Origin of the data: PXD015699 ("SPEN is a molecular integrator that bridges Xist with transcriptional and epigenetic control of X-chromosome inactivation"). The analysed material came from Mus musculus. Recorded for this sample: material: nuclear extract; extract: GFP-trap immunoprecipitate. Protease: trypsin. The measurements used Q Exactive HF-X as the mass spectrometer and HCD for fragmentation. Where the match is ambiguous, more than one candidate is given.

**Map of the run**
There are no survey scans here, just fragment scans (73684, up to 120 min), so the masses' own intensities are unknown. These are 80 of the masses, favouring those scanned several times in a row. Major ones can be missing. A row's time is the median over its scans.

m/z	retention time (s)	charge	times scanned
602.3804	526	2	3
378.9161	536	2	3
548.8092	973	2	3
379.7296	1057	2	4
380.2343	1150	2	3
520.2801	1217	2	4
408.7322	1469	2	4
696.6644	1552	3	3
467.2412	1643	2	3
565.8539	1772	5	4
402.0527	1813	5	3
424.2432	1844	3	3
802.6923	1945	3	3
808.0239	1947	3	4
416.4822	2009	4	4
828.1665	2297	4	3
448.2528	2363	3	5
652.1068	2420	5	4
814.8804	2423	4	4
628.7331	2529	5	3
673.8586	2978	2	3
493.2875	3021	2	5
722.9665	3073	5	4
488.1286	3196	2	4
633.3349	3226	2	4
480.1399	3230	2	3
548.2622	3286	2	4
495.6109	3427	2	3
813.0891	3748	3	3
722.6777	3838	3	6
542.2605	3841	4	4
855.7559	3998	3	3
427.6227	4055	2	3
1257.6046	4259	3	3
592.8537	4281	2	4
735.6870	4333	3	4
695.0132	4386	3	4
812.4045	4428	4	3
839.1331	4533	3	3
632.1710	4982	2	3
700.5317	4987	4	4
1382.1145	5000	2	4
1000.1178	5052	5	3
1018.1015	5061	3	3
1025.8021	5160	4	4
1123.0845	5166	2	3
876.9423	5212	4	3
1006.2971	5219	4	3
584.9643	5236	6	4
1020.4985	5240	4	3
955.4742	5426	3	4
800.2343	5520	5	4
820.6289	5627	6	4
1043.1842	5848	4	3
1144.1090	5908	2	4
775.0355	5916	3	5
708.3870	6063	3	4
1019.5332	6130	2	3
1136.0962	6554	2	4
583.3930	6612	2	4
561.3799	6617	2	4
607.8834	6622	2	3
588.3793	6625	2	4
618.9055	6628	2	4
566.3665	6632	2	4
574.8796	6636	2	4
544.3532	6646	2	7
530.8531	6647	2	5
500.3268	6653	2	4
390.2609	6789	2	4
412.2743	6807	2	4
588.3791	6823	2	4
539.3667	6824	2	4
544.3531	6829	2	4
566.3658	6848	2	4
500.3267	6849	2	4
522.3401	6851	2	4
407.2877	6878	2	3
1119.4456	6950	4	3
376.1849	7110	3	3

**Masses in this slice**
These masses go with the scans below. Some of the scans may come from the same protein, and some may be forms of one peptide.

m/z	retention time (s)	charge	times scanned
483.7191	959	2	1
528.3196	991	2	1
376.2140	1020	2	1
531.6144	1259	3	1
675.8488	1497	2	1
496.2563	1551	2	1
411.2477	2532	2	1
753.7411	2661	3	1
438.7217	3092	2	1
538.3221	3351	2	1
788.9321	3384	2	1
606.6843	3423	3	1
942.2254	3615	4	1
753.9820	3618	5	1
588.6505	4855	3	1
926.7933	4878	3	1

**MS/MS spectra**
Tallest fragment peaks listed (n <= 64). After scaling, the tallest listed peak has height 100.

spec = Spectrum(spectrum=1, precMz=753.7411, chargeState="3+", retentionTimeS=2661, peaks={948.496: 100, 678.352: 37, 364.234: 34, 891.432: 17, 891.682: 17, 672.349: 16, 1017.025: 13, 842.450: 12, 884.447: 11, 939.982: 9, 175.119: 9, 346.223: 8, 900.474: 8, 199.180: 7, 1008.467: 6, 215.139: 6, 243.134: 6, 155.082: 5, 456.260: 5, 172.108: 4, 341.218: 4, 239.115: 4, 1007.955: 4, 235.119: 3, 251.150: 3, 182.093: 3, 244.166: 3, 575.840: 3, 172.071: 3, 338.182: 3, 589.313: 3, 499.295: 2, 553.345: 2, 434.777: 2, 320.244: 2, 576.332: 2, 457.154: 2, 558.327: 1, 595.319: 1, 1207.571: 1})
Possible sequences:
1. LIHPDEDISLEERRAQLPK (high, 90%)
Annotated peaks:
m/z 199.18: a2
m/z 215.14: LE-CO internal
m/z 235.12: HP internal
m/z 243.13: LE internal
m/z 244.17: y2
m/z 251.15: IH internal
m/z 346.22: b3-H2O
m/z 364.23: b3
m/z 434.78: y7++
m/z 457.15: PDED internal
m/z 499.30: y8++
m/z 678.35: y17+++
m/z 842.45: y14++
m/z 939.98: y16-NH3++
m/z 948.50: y16++
m/z 1017.03: y17++

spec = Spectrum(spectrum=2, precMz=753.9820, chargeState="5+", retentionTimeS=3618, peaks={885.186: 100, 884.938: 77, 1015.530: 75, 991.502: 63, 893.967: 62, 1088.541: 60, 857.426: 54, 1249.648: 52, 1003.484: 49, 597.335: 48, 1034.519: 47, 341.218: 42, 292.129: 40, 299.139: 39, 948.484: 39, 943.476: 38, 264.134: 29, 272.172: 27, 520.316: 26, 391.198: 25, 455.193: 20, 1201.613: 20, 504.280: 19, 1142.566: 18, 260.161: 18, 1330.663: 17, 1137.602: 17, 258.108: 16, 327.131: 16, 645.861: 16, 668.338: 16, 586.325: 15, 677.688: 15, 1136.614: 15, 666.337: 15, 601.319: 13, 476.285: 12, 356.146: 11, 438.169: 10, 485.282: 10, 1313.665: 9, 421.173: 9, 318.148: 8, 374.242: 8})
Possible sequences:
1. VLQYYQESEKPEELGSVTVQKEYSSSFDRVIK (high, 90%)
Annotated peaks:
m/z 341.22: b3
m/z 356.15: PEE internal
m/z 421.17: YQE internal
m/z 455.19: QYY internal
m/z 476.29: a4
m/z 504.28: b4
m/z 601.32: y10++
m/z 893.97: y15++
m/z 1015.53: y18++
m/z 1136.61: y20++
m/z 1142.57: y29+++
m/z 1201.61: y10
m/z 1249.65: y22++
m/z 1313.67: y23++
m/z 1330.66: y11

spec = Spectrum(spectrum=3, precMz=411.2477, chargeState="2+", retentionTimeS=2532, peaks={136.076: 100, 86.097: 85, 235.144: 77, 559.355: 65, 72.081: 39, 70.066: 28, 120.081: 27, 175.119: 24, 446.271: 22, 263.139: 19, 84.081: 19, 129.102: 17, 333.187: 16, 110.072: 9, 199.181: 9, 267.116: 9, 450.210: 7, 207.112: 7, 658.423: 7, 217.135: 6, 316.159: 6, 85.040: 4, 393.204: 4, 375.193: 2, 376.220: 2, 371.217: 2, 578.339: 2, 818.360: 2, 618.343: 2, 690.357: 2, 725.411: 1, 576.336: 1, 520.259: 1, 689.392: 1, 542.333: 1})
Possible sequences:
1. YVLLSAR (very high, 99%)
Annotated peaks:
m/z 72.08: V immonium
m/z 86.10: L/I immonium
m/z 136.08: Y immonium
m/z 175.12: y1
m/z 235.14: a2
m/z 263.14: b2
m/z 316.16: y3-NH3
m/z 333.19: y3
m/z 376.22: b3
m/z 446.27: y4
m/z 542.33: y5-NH3
m/z 559.36: y5
m/z 576.34: b5
m/z 658.42: y6

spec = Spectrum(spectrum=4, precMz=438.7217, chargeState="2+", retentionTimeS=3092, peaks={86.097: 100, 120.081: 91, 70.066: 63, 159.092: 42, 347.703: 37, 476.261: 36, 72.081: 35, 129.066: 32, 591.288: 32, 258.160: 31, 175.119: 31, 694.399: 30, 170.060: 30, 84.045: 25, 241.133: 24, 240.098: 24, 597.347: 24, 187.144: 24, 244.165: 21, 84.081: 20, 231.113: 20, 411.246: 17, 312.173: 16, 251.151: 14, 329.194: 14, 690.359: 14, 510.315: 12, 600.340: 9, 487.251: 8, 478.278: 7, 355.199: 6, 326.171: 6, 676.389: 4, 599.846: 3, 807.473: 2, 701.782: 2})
Possible sequences:
1. WVDFPGR (very high, 99%)
Annotated peaks:
m/z 70.07: P immonium
m/z 72.08: V immonium
m/z 120.08: F immonium
m/z 159.09: W immonium
m/z 175.12: y1
m/z 258.16: a2
m/z 329.19: y3
m/z 476.26: y4
m/z 591.29: y5
m/z 690.36: y6
Another precursor seems to contribute: EQFTLPSVVHR, 3+, precursor 438.24. Ions: y3 411.25, y4 510.32, y5 597.35, y6 694.40

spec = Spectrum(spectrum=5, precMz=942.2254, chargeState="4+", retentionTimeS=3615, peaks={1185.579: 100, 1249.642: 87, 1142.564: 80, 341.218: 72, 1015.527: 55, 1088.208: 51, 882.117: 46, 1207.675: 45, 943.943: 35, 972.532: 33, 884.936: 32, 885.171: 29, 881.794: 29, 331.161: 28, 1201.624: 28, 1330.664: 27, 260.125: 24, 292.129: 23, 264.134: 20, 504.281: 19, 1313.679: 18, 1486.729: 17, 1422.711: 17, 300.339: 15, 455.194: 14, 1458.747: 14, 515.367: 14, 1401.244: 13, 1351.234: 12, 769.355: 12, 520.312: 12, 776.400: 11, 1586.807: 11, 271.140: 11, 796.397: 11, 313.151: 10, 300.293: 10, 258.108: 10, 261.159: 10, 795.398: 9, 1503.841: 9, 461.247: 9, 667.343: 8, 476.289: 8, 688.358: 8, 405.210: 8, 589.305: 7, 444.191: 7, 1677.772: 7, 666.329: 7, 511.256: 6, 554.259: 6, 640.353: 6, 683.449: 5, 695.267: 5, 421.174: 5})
The same neutral mass as scan 2, in a different charge state and at about the same time. The peaks in common include that scan's b3, b4, y10, y11, y18++, y22++, y23++ and y29+++.
Possible sequences:
1. VLQYYQESEKPEELGSVTVQKEYSSSFDRVIK (high, 90%)
Annotated peaks:
m/z 258.11: QE internal
m/z 264.13: QY-CO internal
m/z 292.13: QY internal
m/z 341.22: b3
m/z 405.21: LQY internal
m/z 421.17: YQE internal
m/z 455.19: QYY internal
m/z 476.29: a4
m/z 504.28: b4
m/z 515.37: y4
m/z 667.34: b5
m/z 795.40: b6
m/z 1015.53: y18++
m/z 1088.21: y28+++
m/z 1142.56: y29+++
m/z 1201.62: y10
m/z 1249.64: y22++
m/z 1313.68: y23++
m/z 1330.66: y11
m/z 1458.75: y12
m/z 1486.73: b26-NH3++
m/z 1586.81: y13

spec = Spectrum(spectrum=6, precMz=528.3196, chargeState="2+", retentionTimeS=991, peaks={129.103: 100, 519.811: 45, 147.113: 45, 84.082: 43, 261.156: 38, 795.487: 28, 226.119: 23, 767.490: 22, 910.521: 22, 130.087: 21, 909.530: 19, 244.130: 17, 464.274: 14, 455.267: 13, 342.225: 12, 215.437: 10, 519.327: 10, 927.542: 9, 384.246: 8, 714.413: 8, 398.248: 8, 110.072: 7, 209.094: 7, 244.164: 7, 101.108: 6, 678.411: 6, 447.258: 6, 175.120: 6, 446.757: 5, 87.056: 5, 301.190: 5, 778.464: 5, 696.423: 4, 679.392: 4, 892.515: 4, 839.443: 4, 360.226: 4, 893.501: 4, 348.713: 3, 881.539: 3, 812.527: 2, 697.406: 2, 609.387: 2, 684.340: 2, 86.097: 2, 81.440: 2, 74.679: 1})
Possible sequences:
1. KGRPIGSVNK (very high, 99%)
Annotated peaks:
m/z 84.08: K-NH3 immonium
m/z 86.10: L/I immonium
m/z 87.06: N immonium
m/z 101.11: a1
m/z 129.10: y1-H2O
m/z 130.09: y1-NH3
m/z 147.11: y1
m/z 244.13: y2-NH3
m/z 261.16: y2
m/z 342.23: b3
m/z 348.71: b7++
m/z 360.23: y3
m/z 398.25: b8++
m/z 446.76: b9-NH3++
m/z 447.26: y4
m/z 455.27: b9++
m/z 464.27: y9++
m/z 519.81: precursor-NH3++
m/z 609.39: b6
m/z 678.41: b7-H2O
m/z 679.39: b7-NH3
m/z 696.42: b7
m/z 714.41: y7
m/z 767.49: a8
m/z 778.46: b8-NH3
m/z 795.49: b8
m/z 881.54: a9
m/z 909.53: b9
m/z 910.52: y9-NH3
m/z 927.54: y9

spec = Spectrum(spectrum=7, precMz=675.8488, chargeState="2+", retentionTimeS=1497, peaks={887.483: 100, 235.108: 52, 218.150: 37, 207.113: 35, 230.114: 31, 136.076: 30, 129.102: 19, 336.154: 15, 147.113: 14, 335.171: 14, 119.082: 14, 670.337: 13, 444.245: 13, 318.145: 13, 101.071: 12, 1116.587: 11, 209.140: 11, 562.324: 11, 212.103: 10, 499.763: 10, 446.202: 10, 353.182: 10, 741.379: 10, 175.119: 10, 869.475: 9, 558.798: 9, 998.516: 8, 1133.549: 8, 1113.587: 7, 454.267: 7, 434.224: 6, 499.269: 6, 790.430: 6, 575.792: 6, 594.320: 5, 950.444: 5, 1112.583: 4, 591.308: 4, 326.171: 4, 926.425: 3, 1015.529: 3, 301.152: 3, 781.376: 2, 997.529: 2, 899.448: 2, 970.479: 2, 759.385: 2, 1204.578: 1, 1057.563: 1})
Possible sequences:
1. YATQPLDKTDAK (very high, 99%)
Annotated peaks:
m/z 101.07: Q immonium
m/z 129.10: y1-H2O
m/z 136.08: Y immonium
m/z 147.11: y1
m/z 207.11: a2
m/z 212.10: TQ-H2O internal
m/z 218.15: y2
m/z 230.11: TQ internal
m/z 235.11: b2
m/z 301.15: ATQ internal
m/z 318.15: b3-H2O
m/z 326.17: PLD internal
m/z 336.15: b3
m/z 434.22: y4
m/z 444.25: y8++
m/z 446.20: b4-H2O
m/z 454.27: PLDK internal
m/z 499.27: y9-H2O++
m/z 499.76: y9-NH3++
m/z 558.80: y10++
m/z 562.32: y5
m/z 594.32: y11++
m/z 670.34: PLDKTD internal
m/z 790.43: y7
m/z 869.48: y8-H2O
m/z 887.48: y8
m/z 997.53: y9-H2O
m/z 998.52: y9-NH3
m/z 1015.53: y9
m/z 1116.59: y10
m/z 1133.55: b10
m/z 1204.58: b11

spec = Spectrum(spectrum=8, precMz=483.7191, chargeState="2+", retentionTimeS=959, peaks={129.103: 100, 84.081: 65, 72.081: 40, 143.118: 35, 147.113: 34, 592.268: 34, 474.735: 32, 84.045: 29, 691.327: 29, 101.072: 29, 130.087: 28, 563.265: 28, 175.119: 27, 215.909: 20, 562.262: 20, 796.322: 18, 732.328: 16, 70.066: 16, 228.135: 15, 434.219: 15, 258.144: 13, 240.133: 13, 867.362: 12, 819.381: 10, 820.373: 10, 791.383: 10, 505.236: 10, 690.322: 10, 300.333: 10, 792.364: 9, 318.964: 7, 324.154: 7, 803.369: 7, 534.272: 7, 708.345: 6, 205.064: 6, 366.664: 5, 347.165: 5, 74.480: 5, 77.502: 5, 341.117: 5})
Possible sequences: no confident match

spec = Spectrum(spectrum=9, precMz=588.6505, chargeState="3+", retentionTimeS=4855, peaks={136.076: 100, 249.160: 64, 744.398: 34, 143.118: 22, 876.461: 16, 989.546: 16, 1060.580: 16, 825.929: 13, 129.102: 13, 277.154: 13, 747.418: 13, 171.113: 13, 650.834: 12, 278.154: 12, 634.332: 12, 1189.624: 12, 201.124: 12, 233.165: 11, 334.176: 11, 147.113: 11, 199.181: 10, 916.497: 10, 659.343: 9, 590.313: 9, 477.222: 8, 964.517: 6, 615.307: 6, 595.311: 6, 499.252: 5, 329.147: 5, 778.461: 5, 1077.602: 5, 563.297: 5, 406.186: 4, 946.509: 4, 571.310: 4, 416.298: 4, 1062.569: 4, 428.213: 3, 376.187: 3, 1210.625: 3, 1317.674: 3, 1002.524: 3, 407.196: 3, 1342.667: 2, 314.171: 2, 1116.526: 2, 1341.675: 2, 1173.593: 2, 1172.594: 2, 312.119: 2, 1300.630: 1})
Possible sequences:
1. LYGLQEALEIAREMK (very high, 99%)
Annotated peaks:
m/z 129.10: y1-H2O
m/z 136.08: Y immonium
m/z 143.12: GL-CO internal
m/z 147.11: y1
m/z 171.11: GL internal
m/z 249.16: a2
m/z 277.15: b2
m/z 278.15: y2
m/z 314.17: EAL internal
m/z 329.15: QEA internal
m/z 334.18: b3
m/z 407.20: y3
m/z 428.21: GLQE internal
m/z 563.30: y4
m/z 595.31: y10++
m/z 634.33: y5
m/z 650.83: y11-NH3++
m/z 659.34: y11++
m/z 744.40: y13++
m/z 747.42: y6
m/z 825.93: y14++
m/z 876.46: y7
m/z 989.55: y8
m/z 1060.58: y9
m/z 1172.59: y10-NH3
m/z 1173.59: y10-NH3 13C
m/z 1189.62: y10
m/z 1317.67: y11

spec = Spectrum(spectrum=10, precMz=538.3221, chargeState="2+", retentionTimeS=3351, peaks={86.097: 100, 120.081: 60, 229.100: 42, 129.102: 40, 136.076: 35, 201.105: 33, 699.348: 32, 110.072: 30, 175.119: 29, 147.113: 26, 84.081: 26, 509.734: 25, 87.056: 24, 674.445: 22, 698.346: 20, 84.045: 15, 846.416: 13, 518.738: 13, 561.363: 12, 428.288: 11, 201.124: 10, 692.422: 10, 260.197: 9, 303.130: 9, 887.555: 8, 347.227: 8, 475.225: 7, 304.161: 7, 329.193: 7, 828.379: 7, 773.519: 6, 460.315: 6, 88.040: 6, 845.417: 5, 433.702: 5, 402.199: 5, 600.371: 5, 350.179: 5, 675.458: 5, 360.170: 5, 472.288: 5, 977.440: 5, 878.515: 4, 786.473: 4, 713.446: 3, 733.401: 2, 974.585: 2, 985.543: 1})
Possible sequences:
1. TSNVLTLSLK (very high, 99%)
Annotated peaks:
m/z 84.08: K-NH3 immonium
m/z 86.10: L/I immonium
m/z 87.06: N immonium
m/z 129.10: y1-H2O
m/z 147.11: y1
m/z 260.20: y2
m/z 303.13: b3
m/z 347.23: y3
m/z 402.20: b4
m/z 460.32: y4
m/z 561.36: y5
m/z 674.45: y6
m/z 773.52: y7
m/z 887.56: y8
m/z 974.59: y9

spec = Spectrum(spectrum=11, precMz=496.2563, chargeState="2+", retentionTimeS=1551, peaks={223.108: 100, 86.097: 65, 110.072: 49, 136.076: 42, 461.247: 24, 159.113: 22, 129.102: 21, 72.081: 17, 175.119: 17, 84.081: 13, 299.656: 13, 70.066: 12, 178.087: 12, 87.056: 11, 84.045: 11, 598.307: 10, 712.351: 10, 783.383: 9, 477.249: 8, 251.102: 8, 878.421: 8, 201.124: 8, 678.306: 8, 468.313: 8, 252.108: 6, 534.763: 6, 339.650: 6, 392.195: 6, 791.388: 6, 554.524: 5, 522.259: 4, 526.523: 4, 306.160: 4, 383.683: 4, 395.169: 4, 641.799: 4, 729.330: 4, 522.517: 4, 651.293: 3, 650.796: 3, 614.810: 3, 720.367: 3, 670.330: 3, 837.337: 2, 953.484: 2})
Possible sequences: no confident match

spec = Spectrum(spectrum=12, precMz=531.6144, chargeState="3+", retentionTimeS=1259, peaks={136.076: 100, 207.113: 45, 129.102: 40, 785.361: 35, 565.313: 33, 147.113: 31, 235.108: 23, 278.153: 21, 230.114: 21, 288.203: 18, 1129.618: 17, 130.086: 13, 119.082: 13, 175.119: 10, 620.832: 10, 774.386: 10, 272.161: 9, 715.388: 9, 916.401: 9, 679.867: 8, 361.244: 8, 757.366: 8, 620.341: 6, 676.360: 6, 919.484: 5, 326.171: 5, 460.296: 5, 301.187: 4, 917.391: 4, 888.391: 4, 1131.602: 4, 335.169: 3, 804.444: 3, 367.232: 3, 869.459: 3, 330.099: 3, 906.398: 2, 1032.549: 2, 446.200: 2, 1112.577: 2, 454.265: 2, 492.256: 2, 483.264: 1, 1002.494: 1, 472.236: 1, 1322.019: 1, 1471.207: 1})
Against scan 7, the neutral mass is about 242.14 Da heavier. Recurring here: that scan's b2 and y1. Moved by the same mass, divided by the ion's charge: that scan's y4 to 676.36 (y6 here), y8 to 1129.62 (y10 here), y8++ to 565.31 (y10++ here), y10++ to 679.87 (y12++ here), y11++ to 715.39 (y13++ here).
Possible sequences:
1. YATQPLDKTDAKNK (very high, 99%)
Annotated peaks:
m/z 129.10: y1-H2O
m/z 130.09: y1-NH3
m/z 136.08: Y immonium
m/z 147.11: y1
m/z 207.11: a2
m/z 230.11: TQ internal
m/z 235.11: b2
m/z 326.17: PLD internal
m/z 446.20: b4-H2O
m/z 454.27: PLDK internal
m/z 565.31: y10++
m/z 620.34: y11-H2O++
m/z 620.83: y11-NH3++
m/z 676.36: y6
m/z 679.87: y12++
m/z 715.39: y13++
m/z 919.48: y8
m/z 1129.62: y10

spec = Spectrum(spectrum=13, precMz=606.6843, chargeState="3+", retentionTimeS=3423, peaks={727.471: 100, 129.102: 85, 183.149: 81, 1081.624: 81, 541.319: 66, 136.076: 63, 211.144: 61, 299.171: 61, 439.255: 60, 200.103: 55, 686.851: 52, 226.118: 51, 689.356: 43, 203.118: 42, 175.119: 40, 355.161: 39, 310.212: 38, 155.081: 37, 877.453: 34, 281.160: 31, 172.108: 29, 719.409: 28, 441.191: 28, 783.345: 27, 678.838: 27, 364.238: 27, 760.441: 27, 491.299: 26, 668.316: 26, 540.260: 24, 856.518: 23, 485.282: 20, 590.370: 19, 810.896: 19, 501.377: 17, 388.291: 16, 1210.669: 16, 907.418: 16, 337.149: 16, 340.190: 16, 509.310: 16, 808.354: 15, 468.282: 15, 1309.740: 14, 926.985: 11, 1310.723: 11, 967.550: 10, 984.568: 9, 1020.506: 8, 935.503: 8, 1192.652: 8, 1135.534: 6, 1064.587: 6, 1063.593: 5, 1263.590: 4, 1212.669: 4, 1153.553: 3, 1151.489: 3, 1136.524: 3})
Possible sequences:
1. QAVPIVEPQEPEIKLK (very high, 99%)
Annotated peaks:
m/z 129.10: y1-H2O
m/z 172.11: a2
m/z 200.10: b2
m/z 281.16: b3-H2O
m/z 299.17: b3
m/z 310.21: VPI internal
m/z 337.15: EPQ-H2O internal
m/z 340.19: PEI internal
m/z 355.16: EPQ internal
m/z 364.24: y6++
m/z 388.29: y3
m/z 439.26: PIVE internal
m/z 468.28: PEIK internal
m/z 491.30: b5-H2O
m/z 501.38: y4
m/z 509.31: b5
m/z 541.32: y9++
m/z 590.37: b6-H2O
m/z 719.41: b7-H2O
m/z 727.47: y6
m/z 760.44: y13++
m/z 856.52: y7
m/z 967.55: y8-NH3
m/z 984.57: y8
m/z 1064.59: y9-NH3
m/z 1081.62: y9
m/z 1192.65: y10-H2O
m/z 1210.67: y10
m/z 1309.74: y11

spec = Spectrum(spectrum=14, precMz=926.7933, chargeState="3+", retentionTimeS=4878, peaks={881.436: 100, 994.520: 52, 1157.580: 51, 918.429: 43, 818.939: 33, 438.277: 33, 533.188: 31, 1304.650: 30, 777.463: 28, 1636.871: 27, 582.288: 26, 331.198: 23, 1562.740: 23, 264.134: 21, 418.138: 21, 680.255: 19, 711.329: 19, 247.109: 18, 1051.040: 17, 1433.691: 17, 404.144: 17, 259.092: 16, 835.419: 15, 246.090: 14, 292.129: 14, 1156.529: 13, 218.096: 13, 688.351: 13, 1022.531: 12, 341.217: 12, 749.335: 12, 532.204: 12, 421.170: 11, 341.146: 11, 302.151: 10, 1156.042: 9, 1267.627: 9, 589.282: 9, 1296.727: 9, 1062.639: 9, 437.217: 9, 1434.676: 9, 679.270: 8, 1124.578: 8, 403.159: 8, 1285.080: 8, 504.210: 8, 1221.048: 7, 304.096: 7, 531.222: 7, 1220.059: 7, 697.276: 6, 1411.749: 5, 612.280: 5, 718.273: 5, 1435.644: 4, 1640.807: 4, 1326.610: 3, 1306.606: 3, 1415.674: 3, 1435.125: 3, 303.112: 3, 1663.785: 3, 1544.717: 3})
Possible sequences:
1. NMGDLFGPFYPQDYAATLPKNPPPK (very high, 99%)
Annotated peaks:
m/z 218.10: a2
m/z 246.09: b2
m/z 302.15: FGP internal
m/z 303.11: b3
m/z 304.10: MGD internal
m/z 341.15: PQD internal
m/z 341.22: y3
m/z 418.14: b4
m/z 504.21: YPQD internal
m/z 531.22: b5
m/z 777.46: y7
m/z 818.94: y15++
m/z 1022.53: y18++
m/z 1051.04: y19++
m/z 1062.64: y10
m/z 1124.58: y20++
m/z 1296.73: y12
m/z 1411.75: y13
m/z 1636.87: y15
Another precursor seems to contribute: QYEEFYIGLEGSFGSK, 2+, precursor 927.43. Ions: b2 292.13, b3 421.17, y6 582.29, y7 711.33, y9 881.44, y10 994.52, y11 1157.58, y12 1304.65, y13 1433.69, y14 1562.74

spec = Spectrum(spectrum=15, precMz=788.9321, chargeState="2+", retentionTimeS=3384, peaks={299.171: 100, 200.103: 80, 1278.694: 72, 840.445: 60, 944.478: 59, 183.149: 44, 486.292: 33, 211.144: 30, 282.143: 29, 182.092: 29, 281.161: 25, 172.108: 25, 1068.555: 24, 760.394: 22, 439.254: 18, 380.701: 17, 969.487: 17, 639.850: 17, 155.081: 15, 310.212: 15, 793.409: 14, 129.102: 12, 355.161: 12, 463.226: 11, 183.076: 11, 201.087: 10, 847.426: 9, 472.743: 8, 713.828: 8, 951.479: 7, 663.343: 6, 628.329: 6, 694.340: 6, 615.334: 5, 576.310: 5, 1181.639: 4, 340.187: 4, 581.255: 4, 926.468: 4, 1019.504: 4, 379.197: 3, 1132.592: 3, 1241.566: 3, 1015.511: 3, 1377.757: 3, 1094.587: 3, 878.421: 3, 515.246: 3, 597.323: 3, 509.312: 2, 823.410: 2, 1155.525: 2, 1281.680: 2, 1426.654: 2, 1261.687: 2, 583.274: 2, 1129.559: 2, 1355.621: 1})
Compared with scan 13, this peptide measures about 241.18 Da lighter. Shared peaks include that scan's b2, b3 and b5. Moved by the same mass: scan 13's y6 to 486.29 (y4 here), y7 to 615.33 (y5 here), y9 to 840.45 (y7 here), y10 to 969.49 (y8 here), y11 to 1068.56 (y9 here).
Possible sequences:
1. QAVPIVEPQEPEIK (very high, 99%)
Annotated peaks:
m/z 129.10: y1-H2O
m/z 172.11: a2
m/z 182.09: b2-H2O
m/z 183.08: b2-NH3
m/z 183.15: PI-CO internal
m/z 200.10: b2
m/z 211.14: PI internal
m/z 281.16: b3-H2O
m/z 282.14: b3-NH3
m/z 299.17: b3
m/z 310.21: VPI internal
m/z 340.19: PEI internal
m/z 355.16: EPQ internal
m/z 379.20: b4-NH3
m/z 439.25: PIVE internal
m/z 486.29: y4
m/z 509.31: b5
m/z 581.26: PQEPE internal
m/z 597.32: y5-H2O
m/z 615.33: y5
m/z 639.85: y11++
m/z 694.34: PQEPEI internal
m/z 840.45: y7
m/z 951.48: y8-H2O
m/z 969.49: y8
m/z 1068.56: y9
m/z 1181.64: y10
m/z 1278.69: y11
m/z 1377.76: y12

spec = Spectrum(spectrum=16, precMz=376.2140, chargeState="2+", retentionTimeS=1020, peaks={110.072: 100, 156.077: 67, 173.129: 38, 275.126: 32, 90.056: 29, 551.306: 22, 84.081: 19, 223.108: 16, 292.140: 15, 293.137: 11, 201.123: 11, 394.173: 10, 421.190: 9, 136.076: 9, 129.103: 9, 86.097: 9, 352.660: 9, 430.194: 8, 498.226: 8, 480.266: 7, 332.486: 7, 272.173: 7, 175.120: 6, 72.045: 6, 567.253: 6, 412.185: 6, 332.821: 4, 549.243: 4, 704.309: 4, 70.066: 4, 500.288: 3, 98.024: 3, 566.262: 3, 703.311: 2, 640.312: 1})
Possible sequences:
1. SLAAHPR (high, 90%)
Annotated peaks:
m/z 70.07: P immonium
m/z 86.10: L/I immonium
m/z 110.07: H immonium
m/z 173.13: a2
m/z 175.12: y1
m/z 201.12: b2
m/z 272.17: y2
m/z 480.27: y4
m/z 551.31: y5

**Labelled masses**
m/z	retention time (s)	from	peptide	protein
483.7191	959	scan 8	unassigned	-
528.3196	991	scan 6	KGRPIGSVNK	Tcf20
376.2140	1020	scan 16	SLAAHPR	Tcf20
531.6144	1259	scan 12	YATQPLDKTDAKNK	Tcf20
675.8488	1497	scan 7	YATQPLDKTDAK	Tcf20
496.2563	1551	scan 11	unassigned	-
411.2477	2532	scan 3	YVLLSAR	Usp36
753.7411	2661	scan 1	LIHPDEDISLEERRAQLPK	Znf207
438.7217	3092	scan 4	WVDFPGR	Timm29
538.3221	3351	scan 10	TSNVLTLSLK	Usp36
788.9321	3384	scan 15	QAVPIVEPQEPEIK	Tcf20
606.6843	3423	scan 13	QAVPIVEPQEPEIKLK	Tcf20
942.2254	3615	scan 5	VLQYYQESEKPEELGSVTVQKEYSSSFDRVIK	Mtch2
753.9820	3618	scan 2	VLQYYQESEKPEELGSVTVQKEYSSSFDRVIK	Mtch2
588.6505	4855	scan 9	LYGLQEALEIAREMK	Tcf20
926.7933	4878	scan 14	NMGDLFGPFYPQDYAATLPKNPPPK	Tcf20

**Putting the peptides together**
- Scans 3 and 10: 2 peptides of Ubiquitin carboxyl-terminal hydrolase 36 (Usp36, B1AQJ2). These scans cover residues 60-66 and 320-329 of its 1098 residues.
- Scans 6, 7, 9, 12, 13, 14, 15 and 16: 8 peptides of Transcription factor 20 (Tcf20, Q9EPQ8). These scans cover residues 1568-1577, 1628-1657, 1744-1768, 1806-1812 and 1899-1913 of its 1987 residues.